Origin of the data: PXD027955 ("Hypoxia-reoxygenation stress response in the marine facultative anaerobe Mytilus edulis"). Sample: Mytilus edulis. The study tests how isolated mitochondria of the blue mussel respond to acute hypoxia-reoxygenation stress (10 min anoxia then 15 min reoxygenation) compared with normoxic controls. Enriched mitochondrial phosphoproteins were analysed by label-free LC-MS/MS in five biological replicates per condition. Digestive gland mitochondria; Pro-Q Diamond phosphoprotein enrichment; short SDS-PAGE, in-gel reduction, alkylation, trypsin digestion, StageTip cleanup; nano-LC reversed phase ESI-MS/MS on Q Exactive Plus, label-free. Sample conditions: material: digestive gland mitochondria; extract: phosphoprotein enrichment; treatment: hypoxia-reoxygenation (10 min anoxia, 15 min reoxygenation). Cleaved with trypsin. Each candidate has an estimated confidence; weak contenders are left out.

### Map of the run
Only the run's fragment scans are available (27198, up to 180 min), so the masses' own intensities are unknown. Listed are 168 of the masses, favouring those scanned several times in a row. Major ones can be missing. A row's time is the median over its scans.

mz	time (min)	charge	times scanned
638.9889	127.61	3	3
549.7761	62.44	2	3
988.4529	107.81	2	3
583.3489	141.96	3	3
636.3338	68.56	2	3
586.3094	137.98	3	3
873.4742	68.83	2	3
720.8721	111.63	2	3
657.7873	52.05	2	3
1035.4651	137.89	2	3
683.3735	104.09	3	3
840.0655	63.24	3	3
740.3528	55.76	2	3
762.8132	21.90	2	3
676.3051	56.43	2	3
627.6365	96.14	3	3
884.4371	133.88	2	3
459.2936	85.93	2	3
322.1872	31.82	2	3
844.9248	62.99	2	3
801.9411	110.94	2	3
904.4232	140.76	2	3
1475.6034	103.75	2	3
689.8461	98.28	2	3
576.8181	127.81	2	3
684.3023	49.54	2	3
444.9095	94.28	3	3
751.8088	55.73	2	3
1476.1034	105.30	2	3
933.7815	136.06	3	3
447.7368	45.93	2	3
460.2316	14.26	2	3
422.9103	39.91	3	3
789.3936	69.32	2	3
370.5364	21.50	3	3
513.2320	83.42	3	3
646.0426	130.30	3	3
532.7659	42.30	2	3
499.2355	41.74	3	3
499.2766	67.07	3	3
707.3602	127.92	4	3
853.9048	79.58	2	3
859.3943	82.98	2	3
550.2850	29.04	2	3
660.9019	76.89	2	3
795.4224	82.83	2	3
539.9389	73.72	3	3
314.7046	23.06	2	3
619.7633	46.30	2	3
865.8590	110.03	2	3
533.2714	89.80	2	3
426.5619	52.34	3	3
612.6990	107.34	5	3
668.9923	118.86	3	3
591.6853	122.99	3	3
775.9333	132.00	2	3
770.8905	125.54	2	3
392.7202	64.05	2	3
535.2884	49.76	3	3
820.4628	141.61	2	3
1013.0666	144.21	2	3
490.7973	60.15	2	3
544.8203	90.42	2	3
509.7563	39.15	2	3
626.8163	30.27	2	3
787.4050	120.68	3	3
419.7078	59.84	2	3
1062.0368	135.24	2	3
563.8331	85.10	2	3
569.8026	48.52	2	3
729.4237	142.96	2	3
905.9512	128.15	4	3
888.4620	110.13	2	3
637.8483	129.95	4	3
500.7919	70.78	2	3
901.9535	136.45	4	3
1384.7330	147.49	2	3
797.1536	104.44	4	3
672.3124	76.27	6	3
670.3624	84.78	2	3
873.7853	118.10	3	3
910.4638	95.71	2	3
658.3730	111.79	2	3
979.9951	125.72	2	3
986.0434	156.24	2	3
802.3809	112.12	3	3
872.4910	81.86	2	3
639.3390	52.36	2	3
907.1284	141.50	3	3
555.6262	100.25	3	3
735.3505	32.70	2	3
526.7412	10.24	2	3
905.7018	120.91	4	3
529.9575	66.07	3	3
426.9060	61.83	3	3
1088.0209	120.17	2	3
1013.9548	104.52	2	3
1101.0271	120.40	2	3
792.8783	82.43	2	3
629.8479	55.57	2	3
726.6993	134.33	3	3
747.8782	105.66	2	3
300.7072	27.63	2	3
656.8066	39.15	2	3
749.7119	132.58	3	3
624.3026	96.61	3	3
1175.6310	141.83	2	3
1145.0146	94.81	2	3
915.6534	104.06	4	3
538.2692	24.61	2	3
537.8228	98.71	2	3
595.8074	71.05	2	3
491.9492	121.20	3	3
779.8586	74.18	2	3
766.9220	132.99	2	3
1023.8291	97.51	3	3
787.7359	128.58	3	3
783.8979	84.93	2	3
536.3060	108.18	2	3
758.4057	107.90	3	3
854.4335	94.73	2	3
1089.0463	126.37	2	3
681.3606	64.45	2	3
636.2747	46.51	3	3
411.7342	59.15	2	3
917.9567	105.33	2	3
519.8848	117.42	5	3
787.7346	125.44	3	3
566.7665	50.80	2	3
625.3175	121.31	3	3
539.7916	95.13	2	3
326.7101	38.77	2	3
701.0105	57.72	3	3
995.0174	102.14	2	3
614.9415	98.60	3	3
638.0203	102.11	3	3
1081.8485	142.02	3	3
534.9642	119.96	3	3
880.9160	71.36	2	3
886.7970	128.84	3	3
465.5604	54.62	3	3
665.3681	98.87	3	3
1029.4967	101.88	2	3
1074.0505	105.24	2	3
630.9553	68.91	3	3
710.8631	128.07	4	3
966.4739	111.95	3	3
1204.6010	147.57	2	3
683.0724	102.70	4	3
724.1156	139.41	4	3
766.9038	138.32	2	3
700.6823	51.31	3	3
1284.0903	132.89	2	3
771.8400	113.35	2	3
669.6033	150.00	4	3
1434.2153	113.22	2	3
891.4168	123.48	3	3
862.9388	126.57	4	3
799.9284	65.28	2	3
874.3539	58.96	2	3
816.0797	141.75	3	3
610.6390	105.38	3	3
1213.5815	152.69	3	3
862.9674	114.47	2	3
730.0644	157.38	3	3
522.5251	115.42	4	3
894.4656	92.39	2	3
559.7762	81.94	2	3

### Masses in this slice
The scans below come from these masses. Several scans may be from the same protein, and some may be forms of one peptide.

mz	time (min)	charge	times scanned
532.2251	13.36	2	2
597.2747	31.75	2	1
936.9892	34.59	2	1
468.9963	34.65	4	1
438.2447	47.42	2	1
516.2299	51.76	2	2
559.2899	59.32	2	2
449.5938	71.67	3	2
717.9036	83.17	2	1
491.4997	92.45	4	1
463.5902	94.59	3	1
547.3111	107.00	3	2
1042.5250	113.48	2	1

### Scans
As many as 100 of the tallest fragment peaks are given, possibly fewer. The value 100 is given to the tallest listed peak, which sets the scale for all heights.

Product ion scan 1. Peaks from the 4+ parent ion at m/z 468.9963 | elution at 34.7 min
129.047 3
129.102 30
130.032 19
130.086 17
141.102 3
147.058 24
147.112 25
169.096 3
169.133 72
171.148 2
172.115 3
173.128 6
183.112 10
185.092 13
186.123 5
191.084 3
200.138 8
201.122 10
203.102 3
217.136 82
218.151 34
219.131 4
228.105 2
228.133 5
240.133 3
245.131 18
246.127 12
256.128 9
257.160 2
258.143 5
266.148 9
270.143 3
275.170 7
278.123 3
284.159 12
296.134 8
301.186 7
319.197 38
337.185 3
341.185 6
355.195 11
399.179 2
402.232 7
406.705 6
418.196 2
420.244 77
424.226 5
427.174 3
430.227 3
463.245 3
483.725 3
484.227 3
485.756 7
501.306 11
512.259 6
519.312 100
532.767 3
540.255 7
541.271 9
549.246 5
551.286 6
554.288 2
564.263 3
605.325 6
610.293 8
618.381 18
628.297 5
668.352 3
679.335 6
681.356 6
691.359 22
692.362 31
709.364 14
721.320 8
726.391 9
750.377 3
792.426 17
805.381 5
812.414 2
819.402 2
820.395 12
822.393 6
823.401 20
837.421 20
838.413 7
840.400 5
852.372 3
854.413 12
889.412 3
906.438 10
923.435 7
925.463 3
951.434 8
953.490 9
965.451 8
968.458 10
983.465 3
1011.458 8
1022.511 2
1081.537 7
Best hit: IMSAHKGEVQC[+71.0371]VVTTAK
How sure: 90%
Competing matches: none found
Source protein: Oligomycin sensitivity conferral protein (MEDL_12134, A0A8S3QNZ0)
Annotated peaks:
ion	m/z
y1-H2O	129.102
y1-NH3	130.086
y1	147.112
int TT-H2O	185.092
int KG	186.123
y2-H2O	200.138
y2-NH3	201.122
int TT	203.102
a2	217.136
y2	218.151
int VQ	228.133
b2	245.131
int SAH-H2O	278.123
int SAH	296.134
y3-H2O	301.186
y3	319.197
y4-H2O	402.232
y4	420.244
int SAHK	424.226
int MSAH	427.174
y5-H2O	501.306
a5	512.259
y5	519.312
b10-NH3²⁺	532.767
b5	540.255
b10²⁺	541.271
y6	618.381
b11²⁺	628.297
b6	668.352
y7	792.426
b15-H2O²⁺	819.402
b8	854.413
b9	953.490
b10	1081.537

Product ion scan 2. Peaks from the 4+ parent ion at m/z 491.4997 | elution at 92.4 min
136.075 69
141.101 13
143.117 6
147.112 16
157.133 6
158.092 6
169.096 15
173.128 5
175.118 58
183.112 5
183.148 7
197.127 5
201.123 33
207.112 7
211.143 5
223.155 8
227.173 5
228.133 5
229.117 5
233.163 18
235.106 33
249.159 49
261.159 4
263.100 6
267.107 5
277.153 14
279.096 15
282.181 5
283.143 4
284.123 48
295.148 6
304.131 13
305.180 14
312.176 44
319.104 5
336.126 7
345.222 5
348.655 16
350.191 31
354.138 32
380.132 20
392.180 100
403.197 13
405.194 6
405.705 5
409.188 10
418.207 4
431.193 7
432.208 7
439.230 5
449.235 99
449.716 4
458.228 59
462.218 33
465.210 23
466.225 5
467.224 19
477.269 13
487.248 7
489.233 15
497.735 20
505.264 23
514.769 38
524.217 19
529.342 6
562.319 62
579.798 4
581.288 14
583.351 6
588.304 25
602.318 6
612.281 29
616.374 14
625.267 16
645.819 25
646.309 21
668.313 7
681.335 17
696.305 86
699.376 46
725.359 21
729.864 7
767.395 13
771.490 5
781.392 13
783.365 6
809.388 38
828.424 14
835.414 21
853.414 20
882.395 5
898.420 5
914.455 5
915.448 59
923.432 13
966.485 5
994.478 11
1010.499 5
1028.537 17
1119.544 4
Best hit: LYDLPADFLSEHIHHR
How sure: 99%
Competing matches: none found
Source protein: UFL1 (MEDL_50598, A0A8S3UB82)
Annotated peaks:
ion	m/z
imm. Y	136.075
int PA-CO	141.101
y1-NH3	158.092
int PA	169.096
int LS-CO	173.128
y1	175.118
int LS-H2O	183.112
int LP-CO	183.148
int LS	201.123
int LP	211.143
int DL	229.117
int FL-CO	233.163
int DF-CO	235.106
a2	249.159
int FL	261.159
int DF	263.100
int EH	267.107
b2	277.153
int YD	279.096
int LPA	282.181
int PAD	284.123
y2-NH3	295.148
y2	312.176
int SEH-H2O	336.126
y5²⁺	350.191
int SEH	354.138
b3	392.180
y6-H2O²⁺	405.705
int PADF	431.193
y3-NH3	432.208
y3	449.235
y7-NH3²⁺	449.716
y7²⁺	458.228
int LSEH	467.224
a4	477.269
int YDLP	489.233
b4	505.264
y8²⁺	514.769
y4	562.319
y9²⁺	588.304
b5	602.318
y10²⁺	645.819
y11²⁺	681.335
y5	699.376
y12²⁺	729.864
y6	828.424
y7-NH3	898.420
y7	915.448
y8	1028.537

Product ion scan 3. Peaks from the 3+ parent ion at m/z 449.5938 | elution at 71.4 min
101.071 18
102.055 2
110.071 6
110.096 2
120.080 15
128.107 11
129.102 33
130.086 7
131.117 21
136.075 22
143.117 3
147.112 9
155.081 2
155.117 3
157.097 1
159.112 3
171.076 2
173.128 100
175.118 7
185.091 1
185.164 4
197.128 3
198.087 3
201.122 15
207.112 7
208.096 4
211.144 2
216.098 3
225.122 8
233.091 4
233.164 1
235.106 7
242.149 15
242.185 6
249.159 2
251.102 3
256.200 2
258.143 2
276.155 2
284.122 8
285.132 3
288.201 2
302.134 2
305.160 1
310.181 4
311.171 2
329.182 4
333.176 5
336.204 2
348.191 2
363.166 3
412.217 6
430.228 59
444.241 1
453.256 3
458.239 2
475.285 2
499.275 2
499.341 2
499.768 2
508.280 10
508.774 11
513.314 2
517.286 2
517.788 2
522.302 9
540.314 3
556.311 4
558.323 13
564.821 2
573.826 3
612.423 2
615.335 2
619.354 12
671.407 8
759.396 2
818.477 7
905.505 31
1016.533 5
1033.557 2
Best hit: TVLQSFLKPGEK
How sure: 99%
Competing matches: none found
Source protein: Oligomycin sensitivity conferral protein (MEDL_12134, A0A8S3QNZ0)
Annotated peaks:
ion	m/z
imm. Q	101.071
imm. E	102.055
imm. F	120.080
y1-H2O	129.102
y1-NH3	130.086
y1	147.112
int PG	155.081
a2	173.128
int QS-H2O	198.087
b2	201.122
int SF-CO	207.112
int QS	216.098
int SF	235.106
int LQ	242.149
int LK	242.185
y2-H2O	258.143
y2	276.155
int PGE	284.122
int LQS-H2O	311.171
int LQS	329.182
y3	333.176
y6²⁺	336.204
int SFL	348.191
int QSF	363.166
y4-H2O	412.217
y4	430.228
y8²⁺	453.256
y9-H2O²⁺	508.280
y9-NH3²⁺	508.774
y9²⁺	517.286
y9²⁺ iso1	517.788
y5-H2O	540.314
y5	558.323
y10-H2O²⁺	564.821
y10²⁺	573.826
y6	671.407
y7	818.477
y8	905.505
y9-NH3	1016.533
y9	1033.557

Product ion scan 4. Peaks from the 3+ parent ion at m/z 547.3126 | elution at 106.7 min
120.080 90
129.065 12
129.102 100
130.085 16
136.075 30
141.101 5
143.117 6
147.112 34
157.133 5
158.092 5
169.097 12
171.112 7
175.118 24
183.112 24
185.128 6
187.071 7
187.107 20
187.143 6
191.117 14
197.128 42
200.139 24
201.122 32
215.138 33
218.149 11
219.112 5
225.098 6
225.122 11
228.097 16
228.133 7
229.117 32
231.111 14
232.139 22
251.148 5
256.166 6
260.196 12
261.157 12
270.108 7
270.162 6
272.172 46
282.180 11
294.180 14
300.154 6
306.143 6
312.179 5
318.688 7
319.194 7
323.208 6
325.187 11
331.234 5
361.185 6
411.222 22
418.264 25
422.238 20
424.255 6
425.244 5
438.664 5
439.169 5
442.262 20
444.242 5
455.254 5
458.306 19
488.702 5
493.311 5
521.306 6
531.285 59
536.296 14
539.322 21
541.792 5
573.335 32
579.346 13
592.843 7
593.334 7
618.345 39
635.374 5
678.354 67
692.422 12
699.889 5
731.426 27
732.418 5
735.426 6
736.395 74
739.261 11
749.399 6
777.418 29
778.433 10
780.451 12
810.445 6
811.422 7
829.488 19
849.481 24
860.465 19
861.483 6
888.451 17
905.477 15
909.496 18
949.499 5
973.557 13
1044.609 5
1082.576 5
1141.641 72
Best hit: QLVTPPVQVFGIEGR
How sure: 99%
Competing matches: none found
Source protein: Oligomycin sensitivity conferral protein (MEDL_12134, A0A8S3QNZ0)
Annotated peaks:
ion	m/z
imm. F	120.080
y1-NH3	158.092
y1	175.118
b2-NH3	225.122
y2	232.139
int PPV	294.180
int GIE	300.154
b3-H2O	323.208
int PVQ	325.187
y3	361.185
int PPVQ	422.238
b4-H2O	424.255
b4-NH3	425.244
b4	442.262
y8-H2O²⁺	444.242
b5-H2O	521.306
y5	531.285
b5	539.322
y6	678.354
y13²⁺	699.889
b7	735.426
y7	777.418
y8-NH3	888.451
y8	905.477

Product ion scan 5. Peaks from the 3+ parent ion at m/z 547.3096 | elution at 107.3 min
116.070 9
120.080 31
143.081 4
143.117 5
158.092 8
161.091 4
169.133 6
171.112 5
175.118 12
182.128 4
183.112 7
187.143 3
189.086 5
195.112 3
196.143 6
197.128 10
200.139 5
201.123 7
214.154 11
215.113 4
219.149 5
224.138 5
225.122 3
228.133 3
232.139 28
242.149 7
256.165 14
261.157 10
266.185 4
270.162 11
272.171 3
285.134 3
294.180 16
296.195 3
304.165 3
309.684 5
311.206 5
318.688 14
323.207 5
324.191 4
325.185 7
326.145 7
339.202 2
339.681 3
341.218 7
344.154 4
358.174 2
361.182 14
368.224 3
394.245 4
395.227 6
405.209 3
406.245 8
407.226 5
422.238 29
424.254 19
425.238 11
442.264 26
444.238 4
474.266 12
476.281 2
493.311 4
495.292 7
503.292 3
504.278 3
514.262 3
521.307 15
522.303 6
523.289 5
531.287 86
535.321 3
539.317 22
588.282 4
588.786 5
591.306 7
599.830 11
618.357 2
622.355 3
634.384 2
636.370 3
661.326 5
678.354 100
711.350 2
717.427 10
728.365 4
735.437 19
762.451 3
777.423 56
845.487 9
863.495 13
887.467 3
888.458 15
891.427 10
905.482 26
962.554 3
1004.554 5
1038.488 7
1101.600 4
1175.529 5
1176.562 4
Same precursor as scan 4. The peaks in common include scan 4's b7, y1, y2, y3, y5, y6, y7 and y8.
Best hit: QLVTPPVQVFGIEGR
How sure: 99%
Competing matches: none found
Source protein: Oligomycin sensitivity conferral protein (MEDL_12134, A0A8S3QNZ0)
Annotated peaks:
ion	m/z
imm. F	120.080
int GI-CO	143.117
y1-NH3	158.092
int PV-CO	169.133
int GI	171.112
y1	175.118
int VT-H2O	183.112
int PP	195.112
int PV	197.128
int VQ-CO	200.139
int VT	201.123
a2	214.154
y2-NH3	215.113
b2-H2O	224.138
b2-NH3	225.122
int VQ	228.133
y2	232.139
b2	242.149
int PPV	294.180
int VFG	304.165
b3-H2O	323.207
b3-NH3	324.191
int PVQ	325.185
y6²⁺	339.681
b3	341.218
y3-NH3	344.154
y3	361.182
int VTPP	395.227
int PPVQ	422.238
b4-H2O	424.254
b4-NH3	425.238
b4	442.264
y8-H2O²⁺	444.238
y4	474.266
y5-NH3	514.262
b5-H2O	521.307
y5	531.287
b5	539.317
y11²⁺	599.830
b6-H2O	618.357
b6	636.370
y6-NH3	661.326
y6	678.354
b7-H2O	717.427
b7	735.437
y7	777.423
b8-H2O	845.487
b8	863.495
y8-H2O	887.467
y8-NH3	888.458
y8	905.482
y9	1004.554
y10	1101.600

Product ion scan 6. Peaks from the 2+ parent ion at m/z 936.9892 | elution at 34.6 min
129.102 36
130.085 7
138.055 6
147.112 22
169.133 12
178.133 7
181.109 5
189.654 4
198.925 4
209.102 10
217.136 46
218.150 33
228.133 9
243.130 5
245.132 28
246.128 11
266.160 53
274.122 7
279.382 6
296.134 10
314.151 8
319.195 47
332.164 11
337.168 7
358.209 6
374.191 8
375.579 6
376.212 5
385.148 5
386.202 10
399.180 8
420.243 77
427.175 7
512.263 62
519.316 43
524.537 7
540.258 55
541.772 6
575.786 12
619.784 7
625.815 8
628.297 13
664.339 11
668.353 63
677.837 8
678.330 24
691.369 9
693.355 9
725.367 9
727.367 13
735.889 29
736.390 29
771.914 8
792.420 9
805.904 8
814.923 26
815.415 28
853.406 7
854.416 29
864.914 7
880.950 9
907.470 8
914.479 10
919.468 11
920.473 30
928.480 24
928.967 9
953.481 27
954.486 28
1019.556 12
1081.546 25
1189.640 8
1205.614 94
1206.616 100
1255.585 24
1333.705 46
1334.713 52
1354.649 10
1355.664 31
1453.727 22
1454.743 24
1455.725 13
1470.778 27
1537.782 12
Same neutral mass as scan 1, in a different charge state and at about the same time. Recurring here: that scan's b10, b11²⁺, y1, y2, y3, y4, y5 and y7.
Best hit: IMSAHKGEVQC[+71.0371]VVTTAK
How sure: 90%
Competing matches: none found
Source protein: Oligomycin sensitivity conferral protein (MEDL_12134, A0A8S3QNZ0)
Annotated peaks:
ion	m/z
y1-H2O	129.102
y1-NH3	130.085
y1	147.112
int AH-CO	181.109
int AH	209.102
a2	217.136
y2	218.150
int VQ	228.133
b2	245.132
int C[+71.0371]V-CO	246.128
int HK	266.160
int C[+71.0371]V	274.122
int SAH	296.134
b3-H2O	314.151
y3	319.195
b3	332.164
y4	420.243
int MSAH	427.175
a5	512.263
y5	519.316
b5	540.258
b11-NH3²⁺	619.784
b11²⁺	628.297
b6	668.353
b12²⁺	677.837
b7	725.367
b13²⁺	727.367
y13²⁺	735.889
y13²⁺ iso1	736.390
y7	792.420
y15²⁺	814.923
b8	854.416
y8	920.473
p-NH3²⁺	928.480
b9	953.481
b9 iso1	954.486
y9	1019.556
b10	1081.546
y11	1205.614
y11 iso1	1206.616
b11	1255.585
y12	1333.705
y12 iso1	1334.713
b12	1354.649
b13	1453.727
b13 iso1	1454.743
y13	1470.778

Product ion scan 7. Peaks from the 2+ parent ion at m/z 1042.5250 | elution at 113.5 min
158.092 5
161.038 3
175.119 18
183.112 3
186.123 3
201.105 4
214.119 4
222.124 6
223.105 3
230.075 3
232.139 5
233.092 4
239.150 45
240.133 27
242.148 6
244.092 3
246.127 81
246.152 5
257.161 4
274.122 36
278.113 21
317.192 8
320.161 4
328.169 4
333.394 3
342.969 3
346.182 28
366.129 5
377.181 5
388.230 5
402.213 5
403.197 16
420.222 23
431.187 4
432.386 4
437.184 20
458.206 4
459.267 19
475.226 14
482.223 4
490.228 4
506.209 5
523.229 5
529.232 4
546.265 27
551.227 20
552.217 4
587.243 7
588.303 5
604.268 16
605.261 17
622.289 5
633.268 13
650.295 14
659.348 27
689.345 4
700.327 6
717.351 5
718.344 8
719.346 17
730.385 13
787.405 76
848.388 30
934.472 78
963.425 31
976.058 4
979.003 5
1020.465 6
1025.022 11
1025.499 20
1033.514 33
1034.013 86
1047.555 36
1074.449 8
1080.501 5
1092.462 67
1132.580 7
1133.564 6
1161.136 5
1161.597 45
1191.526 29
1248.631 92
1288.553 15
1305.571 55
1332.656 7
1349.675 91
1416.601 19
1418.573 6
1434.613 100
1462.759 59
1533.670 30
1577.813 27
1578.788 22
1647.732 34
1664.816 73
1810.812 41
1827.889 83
Best hit: QKYSDLTSNLFGALAENGR
How sure: 99%
Competing matches: none found
Source protein: Oligomycin sensitivity conferral protein (MEDL_12134, A0A8S3QNZ0)
Annotated peaks:
ion	m/z
y1-NH3	158.092
y1	175.119
y2	232.139
b2-H2O	239.150
b2-NH3	240.133
int GAL	242.148
int EN	244.092
b2	257.161
y3	346.182
int YSD	366.129
b3-H2O	402.213
b3-NH3	403.197
b3	420.222
y4-NH3	458.206
y4	475.226
b4-NH3	490.228
y5-NH3	529.232
y5	546.265
b5-H2O	604.268
b5-NH3	605.261
b5	622.289
y6	659.348
b6-H2O	717.351
b6-NH3	718.344
y7	730.385
y8	787.405
y9	934.472
b9-NH3	1020.465
p-H2O²⁺	1033.514
p-NH3²⁺	1034.013
y10	1047.555
b10-H2O	1132.580
b10-NH3	1133.564
y11	1161.597
y12	1248.631
y13-NH3	1332.656
y13	1349.675
y14	1462.759
y15	1577.813
y16	1664.816
y17	1827.889

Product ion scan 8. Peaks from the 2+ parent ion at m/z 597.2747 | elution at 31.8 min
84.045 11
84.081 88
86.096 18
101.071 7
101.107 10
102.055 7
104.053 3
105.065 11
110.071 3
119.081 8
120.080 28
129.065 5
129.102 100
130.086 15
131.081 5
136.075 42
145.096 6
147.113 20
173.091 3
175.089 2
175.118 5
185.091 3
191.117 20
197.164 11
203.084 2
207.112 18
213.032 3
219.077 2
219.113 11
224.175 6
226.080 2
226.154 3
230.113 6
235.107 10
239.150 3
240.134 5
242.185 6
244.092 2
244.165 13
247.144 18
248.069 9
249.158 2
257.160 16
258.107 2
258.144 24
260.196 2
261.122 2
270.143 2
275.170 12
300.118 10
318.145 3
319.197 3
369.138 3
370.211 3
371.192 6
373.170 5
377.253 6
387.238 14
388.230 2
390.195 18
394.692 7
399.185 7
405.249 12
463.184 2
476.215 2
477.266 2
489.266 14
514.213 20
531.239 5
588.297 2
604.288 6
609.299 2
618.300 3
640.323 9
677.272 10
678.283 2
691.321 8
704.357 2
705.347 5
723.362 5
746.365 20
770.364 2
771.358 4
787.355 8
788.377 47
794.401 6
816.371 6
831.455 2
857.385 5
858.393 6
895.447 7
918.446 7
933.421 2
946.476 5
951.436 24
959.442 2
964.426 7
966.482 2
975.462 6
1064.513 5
Best hit: YATAM[+15.9949]YSAATK
How sure: 90%
Competing matches: none found
Source protein: Oligomycin sensitivity conferral protein (MEDL_12134, A0A8S3QNZ0)
Annotated peaks:
ion	m/z
imm. K-NH3	84.081
imm. K	101.107
imm. M	104.053
y1-H2O	129.102
y1-NH3	130.086
imm. Y	136.075
y1	147.113
a2	207.112
b2	235.107
b3-H2O	318.145
y3	319.197
y5	477.266
y6	640.323
y7-CH4SO	723.362
y7	787.355
y8-CH4SO	794.401
y8	858.393
y9-CH4SO	895.447
y9	959.442
y10-CH4SO	966.482

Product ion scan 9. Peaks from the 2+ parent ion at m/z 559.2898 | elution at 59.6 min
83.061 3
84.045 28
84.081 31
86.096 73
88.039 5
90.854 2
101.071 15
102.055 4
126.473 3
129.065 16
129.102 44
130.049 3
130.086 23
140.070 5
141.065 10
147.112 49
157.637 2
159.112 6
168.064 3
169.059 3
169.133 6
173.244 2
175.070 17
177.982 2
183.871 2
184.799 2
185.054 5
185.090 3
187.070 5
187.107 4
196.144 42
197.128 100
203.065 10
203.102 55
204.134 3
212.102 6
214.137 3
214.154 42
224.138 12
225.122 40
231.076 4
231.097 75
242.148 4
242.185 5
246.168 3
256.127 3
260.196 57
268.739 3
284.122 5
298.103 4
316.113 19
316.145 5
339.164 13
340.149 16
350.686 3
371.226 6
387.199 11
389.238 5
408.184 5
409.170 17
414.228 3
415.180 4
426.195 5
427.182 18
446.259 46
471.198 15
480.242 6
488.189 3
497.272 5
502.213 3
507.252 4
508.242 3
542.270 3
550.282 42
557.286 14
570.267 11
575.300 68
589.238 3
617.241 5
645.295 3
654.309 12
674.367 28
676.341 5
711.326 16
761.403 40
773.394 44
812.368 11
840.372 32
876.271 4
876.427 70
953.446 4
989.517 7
Best hit: QLDSVEGELK
How sure: 99%
Competing matches: none found
Source protein: Oligomycin sensitivity conferral protein (MEDL_12134, A0A8S3QNZ0)
Annotated peaks:
ion	m/z
imm. E-H2O	84.045
imm. K-NH3	84.081
imm. L/I	86.096
imm. D	88.039
a1	101.071
imm. E	102.055
y1-H2O	129.102
y1-NH3	130.086
y1	147.112
int SV-CO	159.112
int EG-H2O	169.059
int DS-CO	175.070
int DS-H2O	185.054
int EG	187.070
int SV	187.107
int DS	203.065
a2	214.154
b2-H2O	224.138
b2-NH3	225.122
b2	242.148
y2-H2O	242.185
y2	260.196
int EGE-H2O	298.103
int EGE	316.113
b3-H2O	339.164
b3-NH3	340.149
y3-H2O	371.226
y3	389.238
int VEGE	415.180
b4-H2O	426.195
b4-NH3	427.182
y4	446.259
p-H2O²⁺	550.282
y5-H2O	557.286
y5	575.300
b6-H2O	654.309
y6	674.367
b7-H2O	711.326
y7	761.403
b8-H2O	840.372
y8	876.427
b9-H2O	953.446
y9	989.517

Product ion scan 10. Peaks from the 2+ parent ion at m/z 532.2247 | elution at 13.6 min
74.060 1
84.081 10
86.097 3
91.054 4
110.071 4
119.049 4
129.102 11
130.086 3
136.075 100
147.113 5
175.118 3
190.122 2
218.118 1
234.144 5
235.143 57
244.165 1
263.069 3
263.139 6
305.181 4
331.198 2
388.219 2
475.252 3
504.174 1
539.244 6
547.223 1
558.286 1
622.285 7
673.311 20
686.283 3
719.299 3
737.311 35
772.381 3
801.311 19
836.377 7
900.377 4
Best hit: YVDM[+15.9949]SM[+15.9949]ASK
How sure: 99%
Competing matches: none found
Source protein: Oligomycin sensitivity conferral protein (MEDL_12134, A0A8S3QNZ0)
Annotated peaks:
ion	m/z
imm. K-NH3	84.081
y1-H2O	129.102
y1-NH3	130.086
imm. Y	136.075
y1	147.113
y2	234.144
a2	235.143
int DM[+15.9949]	263.069
b2	263.139
y3	305.181
y4-CH4SO	388.219
y5-CH4SO	475.252
y5	539.244
y6-CH4SO	622.285
y6	686.283
y7-CH4SO	737.311
y7	801.311
y8-CH4SO	836.377
y8	900.377

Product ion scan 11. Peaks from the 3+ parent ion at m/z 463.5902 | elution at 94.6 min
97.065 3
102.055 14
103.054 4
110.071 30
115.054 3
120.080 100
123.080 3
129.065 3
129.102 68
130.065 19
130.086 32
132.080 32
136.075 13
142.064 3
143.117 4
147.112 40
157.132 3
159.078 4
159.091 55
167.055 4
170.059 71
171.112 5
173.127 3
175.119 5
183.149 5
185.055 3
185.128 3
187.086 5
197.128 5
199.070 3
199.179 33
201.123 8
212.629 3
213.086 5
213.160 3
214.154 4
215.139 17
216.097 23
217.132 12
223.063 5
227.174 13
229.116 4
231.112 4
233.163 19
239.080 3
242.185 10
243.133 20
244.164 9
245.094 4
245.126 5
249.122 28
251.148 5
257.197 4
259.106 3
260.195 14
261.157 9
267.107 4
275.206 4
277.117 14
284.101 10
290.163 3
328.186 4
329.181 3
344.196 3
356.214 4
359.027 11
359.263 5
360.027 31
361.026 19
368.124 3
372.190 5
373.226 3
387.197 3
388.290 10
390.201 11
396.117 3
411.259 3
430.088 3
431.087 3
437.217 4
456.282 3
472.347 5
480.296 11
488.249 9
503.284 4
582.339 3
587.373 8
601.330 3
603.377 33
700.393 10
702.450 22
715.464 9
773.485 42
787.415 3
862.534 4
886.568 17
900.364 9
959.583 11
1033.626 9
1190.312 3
Best hit: WNEPFKDLVIK
How sure: 99%
Competing matches: none found
Source protein: UFL1 (MEDL_50598, A0A8S3UB82)
Annotated peaks:
ion	m/z
imm. E	102.055
imm. F	120.080
y1-H2O	129.102
y1-NH3	130.086
y1	147.112
imm. W	159.091
y2-H2O	242.185
y2	260.195
b2-NH3	284.101
int DLV	328.186
y3	359.263
int KDLV	456.282
y4	472.347
y8²⁺	480.296
int PFKD	488.249
y5	587.373
int PFKDL	601.330
int PFKDLV	700.393
y6	715.464
y7	862.534
y8	959.583
Apparently also in the isolation window: ILEFIAVSQLKK (3+, m/z 463.62): b2 227.174, y2 275.206, b3 356.214, y3 388.290, b4 503.284, y5 603.377, y6 702.450, y7 773.485, y8 886.568

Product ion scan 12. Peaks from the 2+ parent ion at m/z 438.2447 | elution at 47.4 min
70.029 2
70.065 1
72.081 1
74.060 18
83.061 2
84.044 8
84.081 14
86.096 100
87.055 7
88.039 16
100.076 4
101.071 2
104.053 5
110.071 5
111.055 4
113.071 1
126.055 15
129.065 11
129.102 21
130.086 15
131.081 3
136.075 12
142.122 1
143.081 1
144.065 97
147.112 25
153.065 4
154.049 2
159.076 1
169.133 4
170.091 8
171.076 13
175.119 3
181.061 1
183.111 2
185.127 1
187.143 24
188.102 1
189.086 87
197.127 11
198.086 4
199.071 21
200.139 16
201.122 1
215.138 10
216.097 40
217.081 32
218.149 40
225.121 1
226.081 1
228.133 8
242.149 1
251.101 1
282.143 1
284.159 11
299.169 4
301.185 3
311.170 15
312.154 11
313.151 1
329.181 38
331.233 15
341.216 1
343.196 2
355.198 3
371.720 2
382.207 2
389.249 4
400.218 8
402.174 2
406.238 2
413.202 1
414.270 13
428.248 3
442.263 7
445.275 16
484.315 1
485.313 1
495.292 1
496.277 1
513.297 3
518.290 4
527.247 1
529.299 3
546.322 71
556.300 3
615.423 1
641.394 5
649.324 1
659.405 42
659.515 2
Best hit: DTLTNIAK
How sure: 99%
Competing matches: none found
Source protein: Oligomycin sensitivity conferral protein (MEDL_12134, A0A8S3QNZ0)
Annotated peaks:
ion	m/z
imm. T	74.060
imm. K-NH3	84.081
imm. L/I	86.096
imm. N	87.055
a1	88.039
y1-H2O	129.102
y1-NH3	130.086
y1	147.112
int IA	185.127
int TL-CO	187.143
int TN-CO	188.102
a2	189.086
int TL-H2O	197.127
int TN-H2O	198.086
b2-H2O	199.071
y2-H2O	200.139
y2-NH3	201.122
int TL	215.138
int TN	216.097
b2	217.081
y2	218.149
int NI	228.133
int NIA	299.169
int LTN-H2O	311.170
b3-H2O	312.154
int LTN	329.181
y3	331.233
int TNIA	400.218
b4-H2O	413.202
y4-NH3	428.248
int LTNI	442.263
y4	445.275
b5-H2O	527.247
y5-NH3	529.299
y5	546.322
y6-H2O	641.394
y6	659.405

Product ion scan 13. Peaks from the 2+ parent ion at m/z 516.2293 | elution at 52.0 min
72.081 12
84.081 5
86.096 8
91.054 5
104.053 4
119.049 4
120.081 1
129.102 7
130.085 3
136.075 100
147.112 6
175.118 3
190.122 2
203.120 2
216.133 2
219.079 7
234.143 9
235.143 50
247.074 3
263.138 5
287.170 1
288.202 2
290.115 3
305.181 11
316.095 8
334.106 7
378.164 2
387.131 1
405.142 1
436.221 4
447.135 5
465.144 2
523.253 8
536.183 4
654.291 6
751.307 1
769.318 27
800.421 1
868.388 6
Against scan 10, this peptide measures about 31.99 Da lighter. The peaks in common include scan 10's b2, y1, y2 and y3. Moved by the same mass: that scan's y6 to 654.291, y7 to 769.318, y8 to 868.388.
Best hit: YVDMSMASK
How sure: 99%
Competing matches: none found
Source protein: Oligomycin sensitivity conferral protein (MEDL_12134, A0A8S3QNZ0)
Annotated peaks:
ion	m/z
imm. V	72.081
imm. K-NH3	84.081
imm. M	104.053
y1-H2O	129.102
y1-NH3	130.085
imm. Y	136.075
y1	147.112
y2-H2O	216.133
int MS	219.079
y2	234.143
a2	235.143
int DM	247.074
b2	263.138
y3-H2O	287.170
int SMA	290.115
y3	305.181
int DMS-H2O	316.095
int DMS	334.106
b3	378.164
y4	436.221
int DMSM	465.144
y5	523.253
y6	654.291
y7-H2O	751.307
y7	769.318
y8	868.388

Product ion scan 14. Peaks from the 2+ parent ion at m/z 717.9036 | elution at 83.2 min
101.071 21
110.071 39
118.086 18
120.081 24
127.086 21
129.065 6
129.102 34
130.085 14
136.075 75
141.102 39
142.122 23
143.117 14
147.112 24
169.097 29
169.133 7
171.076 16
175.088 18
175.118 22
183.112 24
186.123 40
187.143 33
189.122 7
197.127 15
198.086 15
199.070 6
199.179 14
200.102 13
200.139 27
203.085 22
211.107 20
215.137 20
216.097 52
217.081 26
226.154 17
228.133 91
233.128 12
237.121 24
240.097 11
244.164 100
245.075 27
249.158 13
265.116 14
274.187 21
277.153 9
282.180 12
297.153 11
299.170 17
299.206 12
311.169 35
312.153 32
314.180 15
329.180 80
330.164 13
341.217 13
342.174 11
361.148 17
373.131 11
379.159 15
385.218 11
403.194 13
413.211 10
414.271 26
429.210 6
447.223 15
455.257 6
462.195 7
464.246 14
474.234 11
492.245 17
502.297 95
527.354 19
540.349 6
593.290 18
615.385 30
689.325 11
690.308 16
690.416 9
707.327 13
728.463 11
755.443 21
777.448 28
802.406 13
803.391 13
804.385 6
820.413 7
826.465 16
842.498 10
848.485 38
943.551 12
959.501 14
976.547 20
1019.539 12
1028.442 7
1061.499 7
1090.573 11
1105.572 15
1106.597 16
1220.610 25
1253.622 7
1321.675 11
Best hit: INTYTNLIK[+57.0215]QAV
How sure: 75%
Competing matches: none found
Source protein: Oligomycin sensitivity conferral protein (MEDL_12134, A0A8S3QNZ0), if the peptide is right
Annotated peaks:
ion	m/z
imm. Q	101.071
y1	118.086
imm. Y	136.075
y2	189.122
a2	200.139
b2-NH3	211.107
b2	228.133
y3-H2O	299.170
b3-H2O	311.169
b3-NH3	312.153
b3	329.180
int NLI	341.217
int NTY-H2O	361.148
int NTY	379.159
int K[+57.0215]QA	385.218
a4	464.246
b4-H2O	474.234
b4	492.245
y4	502.297
int LIK[+57.0215]Q	540.349
b5	593.290
y5	615.385
b6-H2O	689.325
b6-NH3	690.308
b6	707.327
y6	728.463
b7-H2O	802.406
b7-NH3	803.391
b7	820.413
y7	842.498
y8	943.551

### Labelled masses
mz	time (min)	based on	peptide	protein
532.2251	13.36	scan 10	YVDM[+15.9949]SM[+15.9949]ASK	Oligomycin sensitivity conferral protein (A0A8S3QNZ0)
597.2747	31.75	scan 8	YATAM[+15.9949]YSAATK	Oligomycin sensitivity conferral protein (A0A8S3QNZ0)
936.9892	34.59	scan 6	IMSAHKGEVQC[+71.0371]VVTTAK	Oligomycin sensitivity conferral protein (A0A8S3QNZ0)
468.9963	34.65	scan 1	IMSAHKGEVQC[+71.0371]VVTTAK	Oligomycin sensitivity conferral protein (A0A8S3QNZ0)
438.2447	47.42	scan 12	DTLTNIAK	Oligomycin sensitivity conferral protein (A0A8S3QNZ0)
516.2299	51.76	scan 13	YVDMSMASK	Oligomycin sensitivity conferral protein (A0A8S3QNZ0)
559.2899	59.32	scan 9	QLDSVEGELK	Oligomycin sensitivity conferral protein (A0A8S3QNZ0)
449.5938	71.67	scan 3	TVLQSFLKPGEK	Oligomycin sensitivity conferral protein (A0A8S3QNZ0)
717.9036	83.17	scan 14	INTYTNLIK[+57.0215]QAV (uncertain)	Oligomycin sensitivity conferral protein (A0A8S3QNZ0), if the peptide is right
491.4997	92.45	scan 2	LYDLPADFLSEHIHHR	UFL1 (A0A8S3UB82)
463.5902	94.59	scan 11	WNEPFKDLVIK	UFL1 (A0A8S3UB82)
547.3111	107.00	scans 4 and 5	QLVTPPVQVFGIEGR	Oligomycin sensitivity conferral protein (A0A8S3QNZ0)
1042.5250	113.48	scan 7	QKYSDLTSNLFGALAENGR	Oligomycin sensitivity conferral protein (A0A8S3QNZ0)

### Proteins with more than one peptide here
- Scans 1, 3, 4, 5, 6, 7, 8, 9, 10, 12 and 13: 8 peptides of Oligomycin sensitivity conferral protein (MEDL_12134, A0A8S3QNZ0). These scans cover residues 21-46, 49-58, 86-93, 95-113, 127-143, 155-166 and 189-197 of its 209 residues. Scan 14 may belong here too.
- Scans 2 and 11: 2 peptides of UFL1 (MEDL_50598, A0A8S3UB82). These scans cover residues 144-159 and 368-378 of its 733 residues.